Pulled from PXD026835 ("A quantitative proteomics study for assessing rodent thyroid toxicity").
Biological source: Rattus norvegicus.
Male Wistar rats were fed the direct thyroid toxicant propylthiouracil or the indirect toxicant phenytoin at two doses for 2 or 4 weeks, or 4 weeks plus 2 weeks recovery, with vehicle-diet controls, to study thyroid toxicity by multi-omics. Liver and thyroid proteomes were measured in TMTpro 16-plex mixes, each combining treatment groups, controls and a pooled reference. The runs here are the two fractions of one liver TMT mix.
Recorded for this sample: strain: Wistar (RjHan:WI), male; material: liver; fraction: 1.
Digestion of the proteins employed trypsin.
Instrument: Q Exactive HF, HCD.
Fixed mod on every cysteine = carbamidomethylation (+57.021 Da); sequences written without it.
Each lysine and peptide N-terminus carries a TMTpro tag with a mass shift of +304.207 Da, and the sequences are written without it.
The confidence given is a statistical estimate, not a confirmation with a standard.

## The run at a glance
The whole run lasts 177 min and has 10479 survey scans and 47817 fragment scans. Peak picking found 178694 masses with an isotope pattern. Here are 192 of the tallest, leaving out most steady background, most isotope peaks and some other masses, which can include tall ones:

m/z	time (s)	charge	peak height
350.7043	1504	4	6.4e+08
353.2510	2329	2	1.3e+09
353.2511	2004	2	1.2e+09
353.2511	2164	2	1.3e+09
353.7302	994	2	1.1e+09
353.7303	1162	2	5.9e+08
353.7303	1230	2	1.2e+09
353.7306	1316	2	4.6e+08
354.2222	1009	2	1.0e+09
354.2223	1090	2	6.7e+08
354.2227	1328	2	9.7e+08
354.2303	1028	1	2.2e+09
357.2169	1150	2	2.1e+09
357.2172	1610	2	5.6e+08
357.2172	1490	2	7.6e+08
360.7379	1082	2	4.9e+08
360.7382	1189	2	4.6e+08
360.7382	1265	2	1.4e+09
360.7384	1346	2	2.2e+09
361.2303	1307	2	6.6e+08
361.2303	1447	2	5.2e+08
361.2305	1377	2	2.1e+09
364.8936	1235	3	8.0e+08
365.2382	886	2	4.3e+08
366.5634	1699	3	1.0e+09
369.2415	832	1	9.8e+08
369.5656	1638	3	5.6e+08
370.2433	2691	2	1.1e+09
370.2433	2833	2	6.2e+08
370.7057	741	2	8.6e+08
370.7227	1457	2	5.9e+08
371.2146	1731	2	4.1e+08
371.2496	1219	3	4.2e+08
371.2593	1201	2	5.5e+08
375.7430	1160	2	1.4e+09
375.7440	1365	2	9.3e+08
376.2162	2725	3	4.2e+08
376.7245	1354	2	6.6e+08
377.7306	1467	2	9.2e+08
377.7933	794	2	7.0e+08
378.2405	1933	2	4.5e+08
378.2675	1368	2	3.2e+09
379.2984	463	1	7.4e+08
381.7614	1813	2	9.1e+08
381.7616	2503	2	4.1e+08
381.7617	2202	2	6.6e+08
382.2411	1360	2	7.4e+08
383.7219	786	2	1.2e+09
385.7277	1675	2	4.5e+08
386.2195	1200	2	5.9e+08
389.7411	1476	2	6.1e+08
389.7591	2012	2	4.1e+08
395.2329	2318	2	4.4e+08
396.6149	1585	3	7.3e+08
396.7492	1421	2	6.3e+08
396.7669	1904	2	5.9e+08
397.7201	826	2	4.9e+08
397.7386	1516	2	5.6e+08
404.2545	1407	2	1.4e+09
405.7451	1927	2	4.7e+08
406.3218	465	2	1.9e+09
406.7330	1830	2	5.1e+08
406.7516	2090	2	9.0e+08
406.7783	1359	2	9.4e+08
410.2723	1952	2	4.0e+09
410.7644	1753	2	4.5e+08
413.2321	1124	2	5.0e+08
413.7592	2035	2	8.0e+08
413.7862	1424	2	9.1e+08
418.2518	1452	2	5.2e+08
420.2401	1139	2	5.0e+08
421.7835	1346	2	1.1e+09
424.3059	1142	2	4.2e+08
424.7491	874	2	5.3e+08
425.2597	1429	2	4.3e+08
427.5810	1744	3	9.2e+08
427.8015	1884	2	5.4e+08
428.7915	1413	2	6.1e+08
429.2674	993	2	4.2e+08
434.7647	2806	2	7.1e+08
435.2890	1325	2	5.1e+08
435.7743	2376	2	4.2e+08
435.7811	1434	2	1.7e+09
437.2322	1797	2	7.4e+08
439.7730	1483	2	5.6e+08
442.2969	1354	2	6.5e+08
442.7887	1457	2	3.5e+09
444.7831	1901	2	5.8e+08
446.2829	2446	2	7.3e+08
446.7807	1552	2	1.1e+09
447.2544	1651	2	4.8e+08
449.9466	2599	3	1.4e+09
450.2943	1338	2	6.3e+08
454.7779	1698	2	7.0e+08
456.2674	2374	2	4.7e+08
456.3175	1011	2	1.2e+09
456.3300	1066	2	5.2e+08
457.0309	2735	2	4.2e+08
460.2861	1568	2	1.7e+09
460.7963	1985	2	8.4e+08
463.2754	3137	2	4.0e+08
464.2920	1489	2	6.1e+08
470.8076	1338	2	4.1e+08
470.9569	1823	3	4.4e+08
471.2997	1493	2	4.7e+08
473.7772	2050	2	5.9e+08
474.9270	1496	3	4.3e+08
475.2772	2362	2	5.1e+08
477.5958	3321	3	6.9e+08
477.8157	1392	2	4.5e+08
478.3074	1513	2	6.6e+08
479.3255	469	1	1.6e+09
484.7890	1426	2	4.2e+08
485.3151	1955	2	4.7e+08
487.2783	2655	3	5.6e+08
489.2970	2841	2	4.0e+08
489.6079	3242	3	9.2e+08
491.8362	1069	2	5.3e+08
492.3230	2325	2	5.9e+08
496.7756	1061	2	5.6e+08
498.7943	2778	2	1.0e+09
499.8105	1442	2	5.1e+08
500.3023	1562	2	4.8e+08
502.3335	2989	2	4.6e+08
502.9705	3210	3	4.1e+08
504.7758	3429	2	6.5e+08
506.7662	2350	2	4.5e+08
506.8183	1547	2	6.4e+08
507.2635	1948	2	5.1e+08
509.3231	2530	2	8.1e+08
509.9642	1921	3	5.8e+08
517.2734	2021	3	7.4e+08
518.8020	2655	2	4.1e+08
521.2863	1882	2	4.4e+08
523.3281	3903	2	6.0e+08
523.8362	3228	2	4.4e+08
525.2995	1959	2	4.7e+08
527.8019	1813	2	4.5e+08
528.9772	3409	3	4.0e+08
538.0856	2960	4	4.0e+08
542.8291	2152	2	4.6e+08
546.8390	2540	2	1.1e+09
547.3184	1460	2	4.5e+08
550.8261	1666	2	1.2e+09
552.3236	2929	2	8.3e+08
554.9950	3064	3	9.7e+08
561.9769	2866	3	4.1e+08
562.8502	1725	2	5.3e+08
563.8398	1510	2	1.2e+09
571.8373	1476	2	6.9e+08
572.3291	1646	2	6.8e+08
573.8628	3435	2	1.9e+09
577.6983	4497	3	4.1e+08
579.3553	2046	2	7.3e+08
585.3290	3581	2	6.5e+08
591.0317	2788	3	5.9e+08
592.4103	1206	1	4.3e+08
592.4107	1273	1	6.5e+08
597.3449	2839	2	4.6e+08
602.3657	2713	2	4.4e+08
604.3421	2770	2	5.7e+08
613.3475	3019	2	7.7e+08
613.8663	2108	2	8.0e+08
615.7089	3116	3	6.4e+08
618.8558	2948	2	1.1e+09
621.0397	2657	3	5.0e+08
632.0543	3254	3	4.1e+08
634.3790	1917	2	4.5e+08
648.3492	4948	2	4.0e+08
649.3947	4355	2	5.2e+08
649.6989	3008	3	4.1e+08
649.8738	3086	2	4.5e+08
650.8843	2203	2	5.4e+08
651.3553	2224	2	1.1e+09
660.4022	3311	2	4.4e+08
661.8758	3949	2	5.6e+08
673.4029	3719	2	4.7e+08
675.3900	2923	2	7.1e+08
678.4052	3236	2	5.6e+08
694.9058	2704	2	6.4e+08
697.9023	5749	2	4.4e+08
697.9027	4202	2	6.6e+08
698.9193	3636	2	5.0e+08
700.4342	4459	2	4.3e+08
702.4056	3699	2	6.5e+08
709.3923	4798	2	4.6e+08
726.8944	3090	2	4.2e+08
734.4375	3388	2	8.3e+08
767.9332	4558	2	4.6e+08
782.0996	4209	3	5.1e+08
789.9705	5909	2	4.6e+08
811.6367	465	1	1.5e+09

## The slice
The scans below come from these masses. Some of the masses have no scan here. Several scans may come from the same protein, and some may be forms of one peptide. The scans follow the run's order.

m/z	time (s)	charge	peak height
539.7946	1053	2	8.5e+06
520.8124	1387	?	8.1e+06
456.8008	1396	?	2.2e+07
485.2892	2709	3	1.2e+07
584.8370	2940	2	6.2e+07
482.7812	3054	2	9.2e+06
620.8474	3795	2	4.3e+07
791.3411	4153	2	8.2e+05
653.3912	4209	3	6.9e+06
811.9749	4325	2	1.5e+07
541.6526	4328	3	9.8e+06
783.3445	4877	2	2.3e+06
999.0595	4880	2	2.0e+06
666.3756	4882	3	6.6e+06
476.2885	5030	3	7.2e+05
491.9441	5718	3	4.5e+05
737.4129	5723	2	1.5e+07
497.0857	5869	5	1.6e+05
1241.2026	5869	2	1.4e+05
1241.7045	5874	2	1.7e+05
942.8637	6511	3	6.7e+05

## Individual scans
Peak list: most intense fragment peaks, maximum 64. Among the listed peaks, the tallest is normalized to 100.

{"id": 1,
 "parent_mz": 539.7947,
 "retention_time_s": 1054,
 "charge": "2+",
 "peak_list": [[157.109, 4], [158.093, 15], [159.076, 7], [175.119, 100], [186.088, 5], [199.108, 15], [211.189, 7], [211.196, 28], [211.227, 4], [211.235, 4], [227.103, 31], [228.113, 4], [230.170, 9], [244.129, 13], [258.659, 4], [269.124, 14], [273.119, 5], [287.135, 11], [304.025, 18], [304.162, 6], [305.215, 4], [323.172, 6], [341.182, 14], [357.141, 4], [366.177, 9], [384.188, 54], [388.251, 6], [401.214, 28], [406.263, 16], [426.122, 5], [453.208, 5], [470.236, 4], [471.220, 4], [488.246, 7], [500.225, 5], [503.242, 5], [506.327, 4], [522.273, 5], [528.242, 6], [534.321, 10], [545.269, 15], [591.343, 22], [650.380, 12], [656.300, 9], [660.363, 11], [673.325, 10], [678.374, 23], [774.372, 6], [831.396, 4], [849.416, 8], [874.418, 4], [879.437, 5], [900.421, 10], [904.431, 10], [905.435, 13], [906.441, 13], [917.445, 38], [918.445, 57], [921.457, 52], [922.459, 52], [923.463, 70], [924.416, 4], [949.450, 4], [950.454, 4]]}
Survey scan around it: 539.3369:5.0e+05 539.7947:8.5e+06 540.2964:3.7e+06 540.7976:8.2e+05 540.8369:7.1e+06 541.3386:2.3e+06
Candidate: not identified

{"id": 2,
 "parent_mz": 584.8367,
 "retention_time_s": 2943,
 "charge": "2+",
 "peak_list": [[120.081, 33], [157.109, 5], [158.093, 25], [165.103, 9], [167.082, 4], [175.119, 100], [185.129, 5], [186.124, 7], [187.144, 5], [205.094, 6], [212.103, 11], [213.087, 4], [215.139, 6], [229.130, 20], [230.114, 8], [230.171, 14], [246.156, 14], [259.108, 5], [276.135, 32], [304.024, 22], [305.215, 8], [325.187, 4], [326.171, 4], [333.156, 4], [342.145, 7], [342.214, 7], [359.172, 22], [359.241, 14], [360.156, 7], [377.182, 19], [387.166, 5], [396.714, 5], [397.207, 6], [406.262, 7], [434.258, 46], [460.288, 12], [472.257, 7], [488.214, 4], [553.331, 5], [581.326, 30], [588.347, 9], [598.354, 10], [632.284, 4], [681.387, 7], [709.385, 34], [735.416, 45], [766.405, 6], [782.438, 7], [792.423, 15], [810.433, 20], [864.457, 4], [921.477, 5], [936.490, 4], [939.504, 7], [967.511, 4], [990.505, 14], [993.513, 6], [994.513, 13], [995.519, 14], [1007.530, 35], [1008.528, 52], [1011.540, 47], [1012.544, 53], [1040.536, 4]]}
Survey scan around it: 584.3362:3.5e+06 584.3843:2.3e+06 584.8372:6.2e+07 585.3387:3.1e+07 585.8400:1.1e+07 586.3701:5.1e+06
Candidate: EFQTIAR
Conf.: 0.99
Identified fragments:
175.12 y1
246.16 y2
359.24 y3
460.29 y4
588.35 y5
735.42 y6
434.26 b1
581.33 b2
709.39 b3
810.43 b4
157.11 y1-H2O
158.09 y1-NH3
229.13 y2-NH3
342.21 y3-NH3
792.42 b4-H2O
406.26 a1
553.33 a2
681.39 a3
782.44 a4
185.13 int(IA)
187.14 int(TI-CO)
212.10 int(QT-H2O)
215.14 int(TI)
230.11 int(QT)
276.14 int(FQ)
359.17 int(FQT-H2O)
377.18 int(FQT)
120.08 imm(F)
305.22 intact tag

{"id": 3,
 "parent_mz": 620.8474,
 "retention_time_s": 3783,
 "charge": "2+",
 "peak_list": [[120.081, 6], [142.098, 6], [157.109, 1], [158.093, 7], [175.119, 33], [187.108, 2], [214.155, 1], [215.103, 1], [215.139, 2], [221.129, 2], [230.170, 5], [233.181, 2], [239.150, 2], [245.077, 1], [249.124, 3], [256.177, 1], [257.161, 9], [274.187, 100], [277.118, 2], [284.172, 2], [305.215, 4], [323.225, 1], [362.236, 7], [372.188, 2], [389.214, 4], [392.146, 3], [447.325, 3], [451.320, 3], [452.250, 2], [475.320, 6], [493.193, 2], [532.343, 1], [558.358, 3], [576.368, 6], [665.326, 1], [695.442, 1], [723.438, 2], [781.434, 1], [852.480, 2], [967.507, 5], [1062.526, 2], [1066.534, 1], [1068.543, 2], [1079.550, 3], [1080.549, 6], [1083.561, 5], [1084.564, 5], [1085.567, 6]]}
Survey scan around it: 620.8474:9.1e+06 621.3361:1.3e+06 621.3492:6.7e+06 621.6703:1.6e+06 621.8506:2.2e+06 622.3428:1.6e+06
Candidate: GITFEDVR
Conf.: 0.99
Identified fragments:
175.12 y1
274.19 y2
389.21 y3
665.33 y5
362.24 b1
475.32 b2
576.37 b3
723.44 b4
852.48 b5
967.51 b6
157.11 y1-H2O
158.09 y1-NH3
256.18 y2-H2O
257.16 y2-NH3
372.19 y3-NH3
558.36 b3-H2O
447.33 a2
695.44 a4
187.11 int(DV-CO)
215.10 int(DV)
215.14 int(IT)
221.13 int(TF-CO)
245.08 int(ED)
249.12 int(TF)
277.12 int(FE)
392.15 int(FED)
493.19 int(TFED)
120.08 imm(F)
305.22 intact tag

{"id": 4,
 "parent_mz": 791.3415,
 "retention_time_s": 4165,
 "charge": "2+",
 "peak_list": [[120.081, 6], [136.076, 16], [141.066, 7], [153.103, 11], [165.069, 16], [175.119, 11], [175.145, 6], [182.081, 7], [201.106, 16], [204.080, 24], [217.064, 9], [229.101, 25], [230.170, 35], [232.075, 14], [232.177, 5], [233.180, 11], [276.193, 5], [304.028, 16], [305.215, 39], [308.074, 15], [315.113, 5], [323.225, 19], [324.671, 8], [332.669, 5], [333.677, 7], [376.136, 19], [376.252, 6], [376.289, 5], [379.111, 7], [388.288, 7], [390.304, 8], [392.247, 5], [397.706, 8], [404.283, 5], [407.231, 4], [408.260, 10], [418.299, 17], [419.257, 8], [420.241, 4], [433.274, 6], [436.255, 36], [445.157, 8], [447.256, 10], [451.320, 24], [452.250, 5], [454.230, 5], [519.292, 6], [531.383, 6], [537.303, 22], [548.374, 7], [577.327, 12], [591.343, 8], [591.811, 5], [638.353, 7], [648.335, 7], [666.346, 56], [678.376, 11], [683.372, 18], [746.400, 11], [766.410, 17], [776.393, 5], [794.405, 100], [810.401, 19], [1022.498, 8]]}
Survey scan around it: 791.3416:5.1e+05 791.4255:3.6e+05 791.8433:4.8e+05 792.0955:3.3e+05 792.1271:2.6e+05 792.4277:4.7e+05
Candidate: MTEQPMM(+15.99)CAY
Conf.: 0.95
Identified fragments:
182.08 y1
436.26 b1
537.30 b2
666.35 b3
794.41 b4
1022.50 b6
519.29 b2-H2O
648.34 b3-H2O
776.39 b4-H2O
408.26 a1
638.35 a3
766.41 a4
376.14 int(PMM(+15.99))
379.11 int(M(+15.99)CA)
136.08 imm(Y)
305.22 intact tag

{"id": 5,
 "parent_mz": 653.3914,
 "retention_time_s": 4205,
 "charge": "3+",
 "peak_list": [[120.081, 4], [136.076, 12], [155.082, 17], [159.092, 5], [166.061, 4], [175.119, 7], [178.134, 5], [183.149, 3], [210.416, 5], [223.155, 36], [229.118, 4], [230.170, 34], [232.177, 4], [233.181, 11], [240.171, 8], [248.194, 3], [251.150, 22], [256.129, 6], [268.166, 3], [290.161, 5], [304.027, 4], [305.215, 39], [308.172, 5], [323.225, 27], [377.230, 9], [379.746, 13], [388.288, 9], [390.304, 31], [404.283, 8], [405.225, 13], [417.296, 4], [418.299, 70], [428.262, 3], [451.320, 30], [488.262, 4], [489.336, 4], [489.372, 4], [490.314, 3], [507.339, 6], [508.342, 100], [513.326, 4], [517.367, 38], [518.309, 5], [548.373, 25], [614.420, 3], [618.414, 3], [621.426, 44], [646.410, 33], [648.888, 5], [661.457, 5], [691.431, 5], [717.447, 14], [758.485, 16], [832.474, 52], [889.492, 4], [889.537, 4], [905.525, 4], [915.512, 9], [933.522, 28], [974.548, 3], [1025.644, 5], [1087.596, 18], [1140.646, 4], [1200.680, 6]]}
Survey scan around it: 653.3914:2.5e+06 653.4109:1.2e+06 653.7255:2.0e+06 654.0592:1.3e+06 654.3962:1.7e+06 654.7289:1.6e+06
Candidate: IVEADTPGIHIGK
Conf.: 0.99
Identified fragments:
451.32 y1
508.34 y2
621.43 y3
758.49 y4
379.75 y4²⁺
1025.64 y7
513.33 y7²⁺
418.30 b1
517.37 b2
646.41 b3
717.45 b4
832.47 b5
933.52 b6
1087.60 b8
1200.68 b9
915.51 b6-H2O
390.30 a1
489.37 a2
618.41 a3
905.53 a6
155.08 int(PG)
223.16 int(IH-CO)
229.12 int(VE)
251.15 int(IH)
256.13 int(TPG)
268.17 int(PGI)
308.17 int(GIH)
405.23 int(PGIH)
518.31 int(PGIHI)
305.22 intact tag

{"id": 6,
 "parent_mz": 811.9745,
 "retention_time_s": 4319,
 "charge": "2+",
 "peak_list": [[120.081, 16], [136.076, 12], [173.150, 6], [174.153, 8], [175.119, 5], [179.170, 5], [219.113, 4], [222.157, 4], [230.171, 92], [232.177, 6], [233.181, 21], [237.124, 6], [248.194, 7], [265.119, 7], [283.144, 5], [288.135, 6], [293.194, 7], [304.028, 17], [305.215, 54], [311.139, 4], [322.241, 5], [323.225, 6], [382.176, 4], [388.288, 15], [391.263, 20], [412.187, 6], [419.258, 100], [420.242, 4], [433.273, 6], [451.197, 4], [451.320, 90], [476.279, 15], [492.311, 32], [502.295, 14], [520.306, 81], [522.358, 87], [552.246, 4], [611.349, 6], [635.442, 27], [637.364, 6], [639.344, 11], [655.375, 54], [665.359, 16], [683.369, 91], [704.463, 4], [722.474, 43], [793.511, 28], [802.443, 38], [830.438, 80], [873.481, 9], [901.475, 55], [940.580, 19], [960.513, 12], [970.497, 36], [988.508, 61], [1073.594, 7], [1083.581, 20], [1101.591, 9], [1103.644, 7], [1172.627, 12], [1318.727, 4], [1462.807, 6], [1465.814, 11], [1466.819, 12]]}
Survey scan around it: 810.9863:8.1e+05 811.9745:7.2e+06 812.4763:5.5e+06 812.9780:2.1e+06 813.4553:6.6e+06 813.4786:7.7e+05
Candidate: NTYFASIAK
Conf.: 0.99
Identified fragments:
451.32 y1
522.36 y2
635.44 y3
722.47 y4
793.51 y5
940.58 y6
1103.64 y7
419.26 b1
520.31 b2
683.37 b3
830.44 b4
901.48 b5
988.51 b6
1101.59 b7
1172.63 b8
704.46 y4-H2O
502.30 b2-H2O
665.36 b3-H2O
970.50 b6-H2O
1083.58 b7-H2O
391.26 a1
492.31 a2
655.38 a3
802.44 a4
873.48 a5
960.51 a6
1073.59 a7
219.11 int(FA)
237.12 int(TY-CO)
265.12 int(TY)
283.14 int(YF-CO)
311.14 int(YF)
382.18 int(YFA)
412.19 int(TYF)
120.08 imm(F)
136.08 imm(Y)
305.22 intact tag

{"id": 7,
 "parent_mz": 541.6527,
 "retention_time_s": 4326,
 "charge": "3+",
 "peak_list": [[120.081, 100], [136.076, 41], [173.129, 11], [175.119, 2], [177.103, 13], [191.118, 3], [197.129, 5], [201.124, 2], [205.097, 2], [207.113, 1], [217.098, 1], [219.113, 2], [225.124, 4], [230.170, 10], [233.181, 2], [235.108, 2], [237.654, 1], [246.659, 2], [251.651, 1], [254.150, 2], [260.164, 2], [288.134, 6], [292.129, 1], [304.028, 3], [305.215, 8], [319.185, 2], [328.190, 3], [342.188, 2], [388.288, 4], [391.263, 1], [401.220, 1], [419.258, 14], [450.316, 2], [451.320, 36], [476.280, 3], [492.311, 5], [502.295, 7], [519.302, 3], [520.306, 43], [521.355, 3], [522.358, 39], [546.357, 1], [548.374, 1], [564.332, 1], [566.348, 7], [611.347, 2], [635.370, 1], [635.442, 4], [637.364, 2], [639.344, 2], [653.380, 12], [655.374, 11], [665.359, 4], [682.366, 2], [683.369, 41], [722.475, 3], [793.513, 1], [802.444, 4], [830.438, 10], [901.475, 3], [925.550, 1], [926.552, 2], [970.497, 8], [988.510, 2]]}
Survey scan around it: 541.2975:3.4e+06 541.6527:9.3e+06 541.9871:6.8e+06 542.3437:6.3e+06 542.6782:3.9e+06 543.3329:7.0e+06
The same neutral mass as scan 6, in a different charge state and at about the same time. The peaks in common include scan 6's b4, b5, b6, y1, y2, y3, y4 and y5.
Candidate: NTYFASIAK
Conf.: 0.99
Identified fragments:
451.32 y1
522.36 y2
635.44 y3
722.48 y4
793.51 y5
419.26 b1
520.31 b2
683.37 b3
830.44 b4
901.48 b5
988.51 b6
502.30 b2-H2O
665.36 b3-H2O
970.50 b6-H2O
391.26 a1
492.31 a2
655.37 a3
802.44 a4
173.13 int(SI-CO)
191.12 int(FA-CO)
201.12 int(SI)
219.11 int(FA)
120.08 imm(F)
136.08 imm(Y)
305.22 intact tag

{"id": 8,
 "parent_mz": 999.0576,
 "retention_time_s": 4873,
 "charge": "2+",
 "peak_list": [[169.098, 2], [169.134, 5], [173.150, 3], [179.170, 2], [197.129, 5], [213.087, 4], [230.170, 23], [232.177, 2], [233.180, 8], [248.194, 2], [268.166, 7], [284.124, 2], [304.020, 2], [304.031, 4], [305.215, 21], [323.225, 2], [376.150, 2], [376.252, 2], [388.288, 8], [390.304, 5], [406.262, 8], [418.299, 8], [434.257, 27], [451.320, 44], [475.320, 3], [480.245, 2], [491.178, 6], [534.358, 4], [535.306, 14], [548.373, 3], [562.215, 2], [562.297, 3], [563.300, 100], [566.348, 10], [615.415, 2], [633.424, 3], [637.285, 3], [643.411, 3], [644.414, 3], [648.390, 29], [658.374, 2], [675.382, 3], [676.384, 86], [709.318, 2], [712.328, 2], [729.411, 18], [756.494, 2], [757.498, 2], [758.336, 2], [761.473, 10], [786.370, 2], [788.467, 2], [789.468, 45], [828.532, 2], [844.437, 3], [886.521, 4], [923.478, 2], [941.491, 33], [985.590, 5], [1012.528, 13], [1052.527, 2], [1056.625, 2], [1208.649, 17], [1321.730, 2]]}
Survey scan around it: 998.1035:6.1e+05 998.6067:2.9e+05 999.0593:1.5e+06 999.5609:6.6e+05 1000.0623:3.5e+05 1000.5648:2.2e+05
Candidate: EEIIPVAPDYDK
Conf.: 0.99
Identified fragments:
451.32 y1
566.35 y2
729.41 y3
844.44 y4
941.49 y5
1012.53 y6
1208.65 y8
1321.73 y9
434.26 b1
563.30 b2
676.38 b3
789.47 b4
886.52 b5
985.59 b6
1056.63 b7
923.48 y5-H2O
658.37 b3-H2O
406.26 a1
535.31 a2
648.39 a3
761.47 a4
169.10 int(AP)
169.13 int(PV-CO)
197.13 int(PV)
213.09 int(PD)
268.17 int(PVA)
284.12 int(APD)
376.15 int(PDY)
480.25 int(PVAPD)
491.18 int(PDYD)
305.22 intact tag

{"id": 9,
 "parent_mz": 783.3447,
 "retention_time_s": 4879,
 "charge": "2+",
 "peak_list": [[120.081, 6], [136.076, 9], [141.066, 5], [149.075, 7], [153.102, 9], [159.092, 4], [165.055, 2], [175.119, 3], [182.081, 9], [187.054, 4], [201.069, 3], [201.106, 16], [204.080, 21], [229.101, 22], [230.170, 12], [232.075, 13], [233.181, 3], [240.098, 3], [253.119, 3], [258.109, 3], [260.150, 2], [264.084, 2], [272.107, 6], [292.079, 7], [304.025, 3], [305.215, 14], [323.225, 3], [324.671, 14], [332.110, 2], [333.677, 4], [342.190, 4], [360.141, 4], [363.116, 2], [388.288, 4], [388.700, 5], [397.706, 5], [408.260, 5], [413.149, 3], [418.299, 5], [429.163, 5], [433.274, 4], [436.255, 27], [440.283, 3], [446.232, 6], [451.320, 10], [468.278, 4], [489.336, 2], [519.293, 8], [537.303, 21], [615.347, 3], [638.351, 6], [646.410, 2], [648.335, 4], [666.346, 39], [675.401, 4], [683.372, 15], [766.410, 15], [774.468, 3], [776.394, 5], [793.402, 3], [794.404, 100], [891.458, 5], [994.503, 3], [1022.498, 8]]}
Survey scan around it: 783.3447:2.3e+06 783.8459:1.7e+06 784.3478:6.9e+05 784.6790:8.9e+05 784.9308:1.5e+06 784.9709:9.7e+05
Relative to scan 4, this peptide measures about 15.99 Da lighter. Shared peaks include scan 4's b1, b2, b3, b4, b6 and y1.
Candidate: MTEQPMMCAY
Conf.: 0.99
Identified fragments:
182.08 y1
253.12 y2
413.15 y3
436.26 b1
537.30 b2
666.35 b3
794.40 b4
891.46 b5
1022.50 b6
519.29 b2-H2O
648.34 b3-H2O
776.39 b4-H2O
408.26 a1
638.35 a3
766.41 a4
994.50 a6
201.11 int(PM-CO)
204.08 int(CA-CO)
229.10 int(PM)
232.08 int(CA)
240.10 int(EQ-H2O)
258.11 int(EQ)
264.08 int(MC-CO)
292.08 int(MC)
360.14 int(PMM)
363.12 int(MCA)
136.08 imm(Y)
305.22 intact tag

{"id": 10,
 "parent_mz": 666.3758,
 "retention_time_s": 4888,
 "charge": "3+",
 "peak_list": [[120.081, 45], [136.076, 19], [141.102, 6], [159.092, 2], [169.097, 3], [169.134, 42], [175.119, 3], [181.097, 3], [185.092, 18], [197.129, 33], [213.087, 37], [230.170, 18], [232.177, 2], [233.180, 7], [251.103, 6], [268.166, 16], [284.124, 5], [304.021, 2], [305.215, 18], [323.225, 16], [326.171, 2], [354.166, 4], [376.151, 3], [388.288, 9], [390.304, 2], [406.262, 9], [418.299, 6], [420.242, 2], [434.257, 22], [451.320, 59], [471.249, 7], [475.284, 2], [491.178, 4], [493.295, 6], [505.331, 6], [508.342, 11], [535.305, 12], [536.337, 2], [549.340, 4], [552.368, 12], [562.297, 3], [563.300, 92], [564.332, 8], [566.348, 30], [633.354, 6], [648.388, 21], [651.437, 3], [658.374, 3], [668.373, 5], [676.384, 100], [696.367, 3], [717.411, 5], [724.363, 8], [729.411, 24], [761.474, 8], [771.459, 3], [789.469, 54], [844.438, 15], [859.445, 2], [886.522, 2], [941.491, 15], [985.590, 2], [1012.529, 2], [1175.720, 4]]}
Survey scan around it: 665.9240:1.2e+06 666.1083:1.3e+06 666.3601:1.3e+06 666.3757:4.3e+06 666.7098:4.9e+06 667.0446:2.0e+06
The same neutral mass as scan 8, at another charge and at about the same time. The peaks in common include that scan's b5, b6, y1, y2, y3, y4, y5 and y6.
Candidate: EEIIPVAPDYDK
Conf.: 0.99
Identified fragments:
451.32 y1
566.35 y2
729.41 y3
844.44 y4
941.49 y5
471.25 y5²⁺
1012.53 y6
434.26 b1
563.30 b2
676.38 b3
789.47 b4
886.52 b5
985.59 b6
658.37 b3-H2O
771.46 b4-H2O
406.26 a1
535.31 a2
648.39 a3
761.47 a4
141.10 int(AP-CO)
169.10 int(AP)
169.13 int(PV-CO)
185.09 int(PD-CO)
197.13 int(PV)
213.09 int(PD)
268.17 int(PVA)
284.12 int(APD)
376.15 int(PDY)
491.18 int(PDYD)
136.08 imm(Y)
305.22 intact tag

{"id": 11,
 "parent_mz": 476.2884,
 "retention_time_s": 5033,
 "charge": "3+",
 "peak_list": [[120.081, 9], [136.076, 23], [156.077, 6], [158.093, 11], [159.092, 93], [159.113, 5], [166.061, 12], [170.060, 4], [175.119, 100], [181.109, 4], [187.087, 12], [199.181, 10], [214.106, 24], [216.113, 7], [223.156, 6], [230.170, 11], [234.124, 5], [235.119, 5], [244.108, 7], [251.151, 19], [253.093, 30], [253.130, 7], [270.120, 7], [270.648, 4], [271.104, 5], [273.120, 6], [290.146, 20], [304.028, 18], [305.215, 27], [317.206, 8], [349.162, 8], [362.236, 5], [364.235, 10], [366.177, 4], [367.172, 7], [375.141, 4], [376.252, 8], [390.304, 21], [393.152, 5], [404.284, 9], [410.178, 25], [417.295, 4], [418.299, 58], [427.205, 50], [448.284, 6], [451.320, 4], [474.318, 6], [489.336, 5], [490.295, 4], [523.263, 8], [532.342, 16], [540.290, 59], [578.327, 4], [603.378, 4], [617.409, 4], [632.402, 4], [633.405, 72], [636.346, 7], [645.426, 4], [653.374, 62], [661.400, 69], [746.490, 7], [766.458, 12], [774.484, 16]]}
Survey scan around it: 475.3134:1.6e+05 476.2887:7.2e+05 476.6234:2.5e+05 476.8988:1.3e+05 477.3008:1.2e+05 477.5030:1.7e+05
Candidate: LGWILIHDR
Conf.: 0.99
Identified fragments:
175.12 y1
290.15 y2
427.21 y3
214.11 y3²⁺
540.29 y4
270.65 y4²⁺
653.37 y5
766.46 y6
418.30 b1
661.40 b3
774.48 b4
158.09 y1-NH3
273.12 y2-NH3
410.18 y3-NH3
523.26 y4-NH3
636.35 y5-NH3
390.30 a1
633.41 a3
746.49 a4
216.11 int(GW-CO)
223.16 int(IH-CO)
244.11 int(GW)
251.15 int(IH)
253.09 int(HD)
364.24 int(LIH)
366.18 int(IHD)
159.09 imm(W)
305.22 intact tag

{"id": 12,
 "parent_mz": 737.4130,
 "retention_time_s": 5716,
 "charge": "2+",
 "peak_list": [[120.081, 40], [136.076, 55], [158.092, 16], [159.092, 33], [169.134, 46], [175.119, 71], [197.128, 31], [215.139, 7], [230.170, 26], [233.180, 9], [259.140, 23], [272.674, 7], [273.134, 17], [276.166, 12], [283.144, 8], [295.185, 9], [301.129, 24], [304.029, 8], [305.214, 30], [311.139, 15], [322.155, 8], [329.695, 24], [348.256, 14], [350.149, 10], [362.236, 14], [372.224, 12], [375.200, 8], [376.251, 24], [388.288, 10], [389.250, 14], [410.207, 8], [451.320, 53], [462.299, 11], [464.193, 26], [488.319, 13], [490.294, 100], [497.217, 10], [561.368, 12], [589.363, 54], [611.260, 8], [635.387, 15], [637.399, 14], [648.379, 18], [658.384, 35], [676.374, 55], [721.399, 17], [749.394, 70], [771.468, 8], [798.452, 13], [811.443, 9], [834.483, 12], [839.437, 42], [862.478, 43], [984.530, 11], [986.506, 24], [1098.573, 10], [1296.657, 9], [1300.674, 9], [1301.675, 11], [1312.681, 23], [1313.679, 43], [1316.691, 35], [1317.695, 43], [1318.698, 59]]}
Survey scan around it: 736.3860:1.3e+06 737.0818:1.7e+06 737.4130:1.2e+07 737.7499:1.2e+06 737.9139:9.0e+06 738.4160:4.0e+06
Candidate: ANWYFVLTR
Conf.: 0.99
Identified fragments:
175.12 y1
276.17 y2
389.25 y3
488.32 y4
635.39 y5
798.45 y6
984.53 y7
1098.57 y8
376.25 b1
490.29 b2
676.37 b3
839.44 b4
986.51 b5
158.09 y1-NH3
259.14 y2-NH3
372.22 y3-NH3
348.26 a1
462.30 a2
648.38 a3
811.44 a4
197.13 int(LT-H2O)
215.14 int(LT)
273.13 int(NW-CO)
283.14 int(YF-CO)
301.13 int(NW)
311.14 int(YF)
322.16 int(WY-CO)
350.15 int(WY)
410.21 int(YFV)
464.19 int(NWY)
497.22 int(WYF)
611.26 int(NWYF)
120.08 imm(F)
136.08 imm(Y)
159.09 imm(W)
305.21 intact tag

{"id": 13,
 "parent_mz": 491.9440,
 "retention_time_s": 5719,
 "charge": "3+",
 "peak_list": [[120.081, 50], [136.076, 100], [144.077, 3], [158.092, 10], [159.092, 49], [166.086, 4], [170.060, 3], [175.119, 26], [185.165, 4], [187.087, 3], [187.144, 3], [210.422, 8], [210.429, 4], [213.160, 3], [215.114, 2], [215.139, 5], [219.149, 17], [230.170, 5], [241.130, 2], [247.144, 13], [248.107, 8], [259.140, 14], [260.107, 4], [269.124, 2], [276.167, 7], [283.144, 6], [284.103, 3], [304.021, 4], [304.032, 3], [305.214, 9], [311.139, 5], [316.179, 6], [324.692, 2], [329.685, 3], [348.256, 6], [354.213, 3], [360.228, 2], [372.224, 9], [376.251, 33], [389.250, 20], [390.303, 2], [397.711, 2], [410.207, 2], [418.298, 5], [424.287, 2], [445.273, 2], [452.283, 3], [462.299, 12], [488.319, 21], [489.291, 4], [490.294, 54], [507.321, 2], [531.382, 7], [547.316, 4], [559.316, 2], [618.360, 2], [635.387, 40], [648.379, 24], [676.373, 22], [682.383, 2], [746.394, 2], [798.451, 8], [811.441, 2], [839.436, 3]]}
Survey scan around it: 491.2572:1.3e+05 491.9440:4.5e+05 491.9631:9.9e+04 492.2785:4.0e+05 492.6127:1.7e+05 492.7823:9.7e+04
Same neutral mass as scan 12, in a different charge state and at about the same time. The peaks in common include that scan's b3, b4, y1, y2, y3, y4, y5 and y6.
Candidate: ANWYFVLTR
Conf.: 0.99
Identified fragments:
175.12 y1
276.17 y2
389.25 y3
488.32 y4
635.39 y5
798.45 y6
376.25 b1
490.29 b2
676.37 b3
839.44 b4
158.09 y1-NH3
259.14 y2-NH3
372.22 y3-NH3
618.36 y5-NH3
348.26 a1
462.30 a2
648.38 a3
811.44 a4
185.17 int(VL-CO)
187.14 int(LT-CO)
213.16 int(VL)
215.14 int(LT)
219.15 int(FV-CO)
247.14 int(FV)
283.14 int(YF-CO)
311.14 int(YF)
360.23 int(FVL)
410.21 int(YFV)
120.08 imm(F)
136.08 imm(Y)
159.09 imm(W)
305.21 intact tag

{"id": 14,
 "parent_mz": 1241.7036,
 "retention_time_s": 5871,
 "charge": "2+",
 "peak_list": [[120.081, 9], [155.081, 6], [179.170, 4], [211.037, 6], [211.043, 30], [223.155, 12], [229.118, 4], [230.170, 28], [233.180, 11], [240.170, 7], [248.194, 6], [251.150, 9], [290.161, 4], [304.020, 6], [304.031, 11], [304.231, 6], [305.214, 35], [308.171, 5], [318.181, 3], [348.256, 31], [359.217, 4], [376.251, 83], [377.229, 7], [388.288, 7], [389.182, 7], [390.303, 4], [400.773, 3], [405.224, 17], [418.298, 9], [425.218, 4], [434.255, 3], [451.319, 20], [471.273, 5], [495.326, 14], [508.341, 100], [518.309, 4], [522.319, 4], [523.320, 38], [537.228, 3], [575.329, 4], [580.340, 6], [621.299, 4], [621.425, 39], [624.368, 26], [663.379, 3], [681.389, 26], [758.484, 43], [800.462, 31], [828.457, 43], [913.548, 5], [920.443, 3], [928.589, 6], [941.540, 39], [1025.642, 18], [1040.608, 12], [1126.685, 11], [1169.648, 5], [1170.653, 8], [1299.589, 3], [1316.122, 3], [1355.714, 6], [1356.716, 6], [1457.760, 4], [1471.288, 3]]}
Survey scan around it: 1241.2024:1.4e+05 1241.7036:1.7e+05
Candidate: AFTGFIVEADTPGIHIGK with an M+1 precursor
Conf.: 0.99
Identified fragments:
451.32 y1
508.34 y2
621.43 y3
758.48 y4
928.59 y6
1025.64 y7
1126.69 y8
376.25 b1
523.32 b2
624.37 b3
681.39 b4
828.46 b5
941.54 b6
1040.61 b7
1169.65 b8
1355.71 b10
663.38 b4-H2O
348.26 a1
495.33 a2
800.46 a5
913.55 a6
155.08 int(PG)
223.16 int(IH-CO)
229.12 int(VE)
251.15 int(IH)
308.17 int(GIH)
318.18 int(GFI)
405.22 int(PGIH)
518.31 int(PGIHI)
575.33 int(PGIHIG)
120.08 imm(F)
305.21 intact tag
1170.65 b8 isotope
1356.72 b10 isotope

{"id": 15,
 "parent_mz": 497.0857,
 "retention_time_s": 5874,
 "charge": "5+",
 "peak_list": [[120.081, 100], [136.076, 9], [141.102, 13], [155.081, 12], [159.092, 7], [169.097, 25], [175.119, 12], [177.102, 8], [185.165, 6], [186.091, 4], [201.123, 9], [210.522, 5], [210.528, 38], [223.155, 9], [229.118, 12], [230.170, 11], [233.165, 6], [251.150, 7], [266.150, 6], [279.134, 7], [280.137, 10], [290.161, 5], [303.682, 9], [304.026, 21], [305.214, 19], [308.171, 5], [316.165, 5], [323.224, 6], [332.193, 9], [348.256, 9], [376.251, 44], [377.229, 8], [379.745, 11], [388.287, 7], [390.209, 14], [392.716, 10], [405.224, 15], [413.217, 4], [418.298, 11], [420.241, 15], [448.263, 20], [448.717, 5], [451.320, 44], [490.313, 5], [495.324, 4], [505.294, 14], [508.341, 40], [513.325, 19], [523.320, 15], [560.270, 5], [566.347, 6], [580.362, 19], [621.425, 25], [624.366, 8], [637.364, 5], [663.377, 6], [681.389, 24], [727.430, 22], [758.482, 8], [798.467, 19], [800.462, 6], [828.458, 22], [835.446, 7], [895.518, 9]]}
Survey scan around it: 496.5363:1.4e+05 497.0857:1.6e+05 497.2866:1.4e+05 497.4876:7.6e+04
Against scan 5, the neutral mass is about 523.24 Da heavier. Shared peaks include that scan's y1, y2, y3, y4, y4²⁺ and y7²⁺.
Candidate: AFTGFIVEADTPGIHIGK
Conf.: 0.99
Identified fragments:
451.32 y1
508.34 y2
621.43 y3
758.48 y4
379.75 y4²⁺
513.33 y7²⁺
376.25 b1
523.32 b2
624.37 b3
681.39 b4
828.46 b5
663.38 b4-H2O
348.26 a1
495.32 a2
800.46 a5
155.08 int(PG)
201.12 int(VE-CO)
223.16 int(IH-CO)
229.12 int(VE)
251.15 int(IH)
308.17 int(GIH)
405.22 int(PGIH)
120.08 imm(F)
305.21 intact tag

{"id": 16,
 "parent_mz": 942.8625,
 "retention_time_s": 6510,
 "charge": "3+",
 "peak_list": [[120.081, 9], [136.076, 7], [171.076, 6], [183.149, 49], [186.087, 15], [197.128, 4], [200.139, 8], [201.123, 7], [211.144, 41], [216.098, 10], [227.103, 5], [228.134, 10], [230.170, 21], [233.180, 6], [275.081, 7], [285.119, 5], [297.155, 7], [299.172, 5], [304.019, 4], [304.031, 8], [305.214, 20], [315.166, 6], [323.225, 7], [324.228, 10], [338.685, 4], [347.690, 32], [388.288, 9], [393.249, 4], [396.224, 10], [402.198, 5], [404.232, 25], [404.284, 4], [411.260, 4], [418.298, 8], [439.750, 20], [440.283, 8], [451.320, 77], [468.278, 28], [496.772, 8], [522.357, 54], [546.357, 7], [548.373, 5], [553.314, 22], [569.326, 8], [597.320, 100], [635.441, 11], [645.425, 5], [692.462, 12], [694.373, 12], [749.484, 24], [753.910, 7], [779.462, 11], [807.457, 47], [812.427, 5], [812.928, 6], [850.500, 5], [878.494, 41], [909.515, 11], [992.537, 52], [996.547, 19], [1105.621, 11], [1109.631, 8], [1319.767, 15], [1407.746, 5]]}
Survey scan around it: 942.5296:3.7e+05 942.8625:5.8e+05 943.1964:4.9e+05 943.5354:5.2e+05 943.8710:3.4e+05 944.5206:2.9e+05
Candidate: YEPLANLSTNVPILSCGGLAK with an M+1 precursor
Conf.: 0.99
Identified fragments:
451.32 y1
522.36 y2
635.44 y3
692.46 y4
749.48 y5
909.52 y6
996.55 y7
1109.63 y8
1319.77 y10
468.28 b1
597.32 b2
694.37 b3
807.46 b4
878.49 b5
992.54 b6
1105.62 b7
1407.75 b10
440.28 a1
569.33 a2
779.46 a4
850.50 a5
183.15 int(PL-CO)
186.09 int(AN)
197.13 int(VP)
200.14 int(NL-CO)
201.12 int(LS)
211.14 int(PL)
216.10 int(TN)
227.10 int(EP)
228.13 int(NL)
275.08 int(CGG)
297.16 int(NLS-H2O)
299.17 int(LAN)
315.17 int(NLS)
324.23 int(PIL)
396.22 int(PLAN)
402.20 int(STNV)
411.26 int(PILS)
136.08 imm(Y)
305.21 intact tag

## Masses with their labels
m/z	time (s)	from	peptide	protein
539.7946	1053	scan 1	unknown	-
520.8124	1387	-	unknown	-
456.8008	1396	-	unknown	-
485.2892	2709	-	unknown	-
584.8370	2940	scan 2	EFQTIAR	Acadm
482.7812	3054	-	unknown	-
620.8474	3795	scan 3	GITFEDVR	Acadm
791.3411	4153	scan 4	MTEQPMM(+15.99)CAY	Acadm
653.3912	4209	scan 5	IVEADTPGIHIGK	Acadm
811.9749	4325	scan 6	NTYFASIAK	Acadm
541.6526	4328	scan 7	NTYFASIAK	Acadm
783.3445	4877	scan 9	MTEQPMMCAY	Acadm
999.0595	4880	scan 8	EEIIPVAPDYDK	Acadm
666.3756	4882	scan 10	EEIIPVAPDYDK	Acadm
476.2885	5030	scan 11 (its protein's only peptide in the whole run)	LGWILIHDR	Tat (rests on one peptide)
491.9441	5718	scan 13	ANWYFVLTR	Acadm
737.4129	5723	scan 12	ANWYFVLTR	Acadm
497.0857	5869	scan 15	AFTGFIVEADTPGIHIGK	Acadm
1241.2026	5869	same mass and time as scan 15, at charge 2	AFTGFIVEADTPGIHIGK	Acadm
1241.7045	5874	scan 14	AFTGFIVEADTPGIHIGK with an M+1 precursor	Acadm
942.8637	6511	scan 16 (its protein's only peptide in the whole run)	YEPLANLSTNVPILSCGGLAK with an M+1 precursor	Tat (rests on one peptide)

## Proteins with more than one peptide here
- Scans 2, 3, 4, 5, 6, 7, 8, 9, 10, 12, 13, 14 and 15: 8 peptides of Medium-chain specific acyl-CoA dehydrogenase, mitochondrial (Acadm, P08503). These scans cover residues 47-53, 58-69, 149-158, 198-206, 218-235, 249-256 and 350-358 of its 421 residues.
- Scans 11 and 16: 2 peptides of Tyrosine aminotransferase (Tat, P04694). These scans cover residues 260-280 and 289-297 of its 454 residues.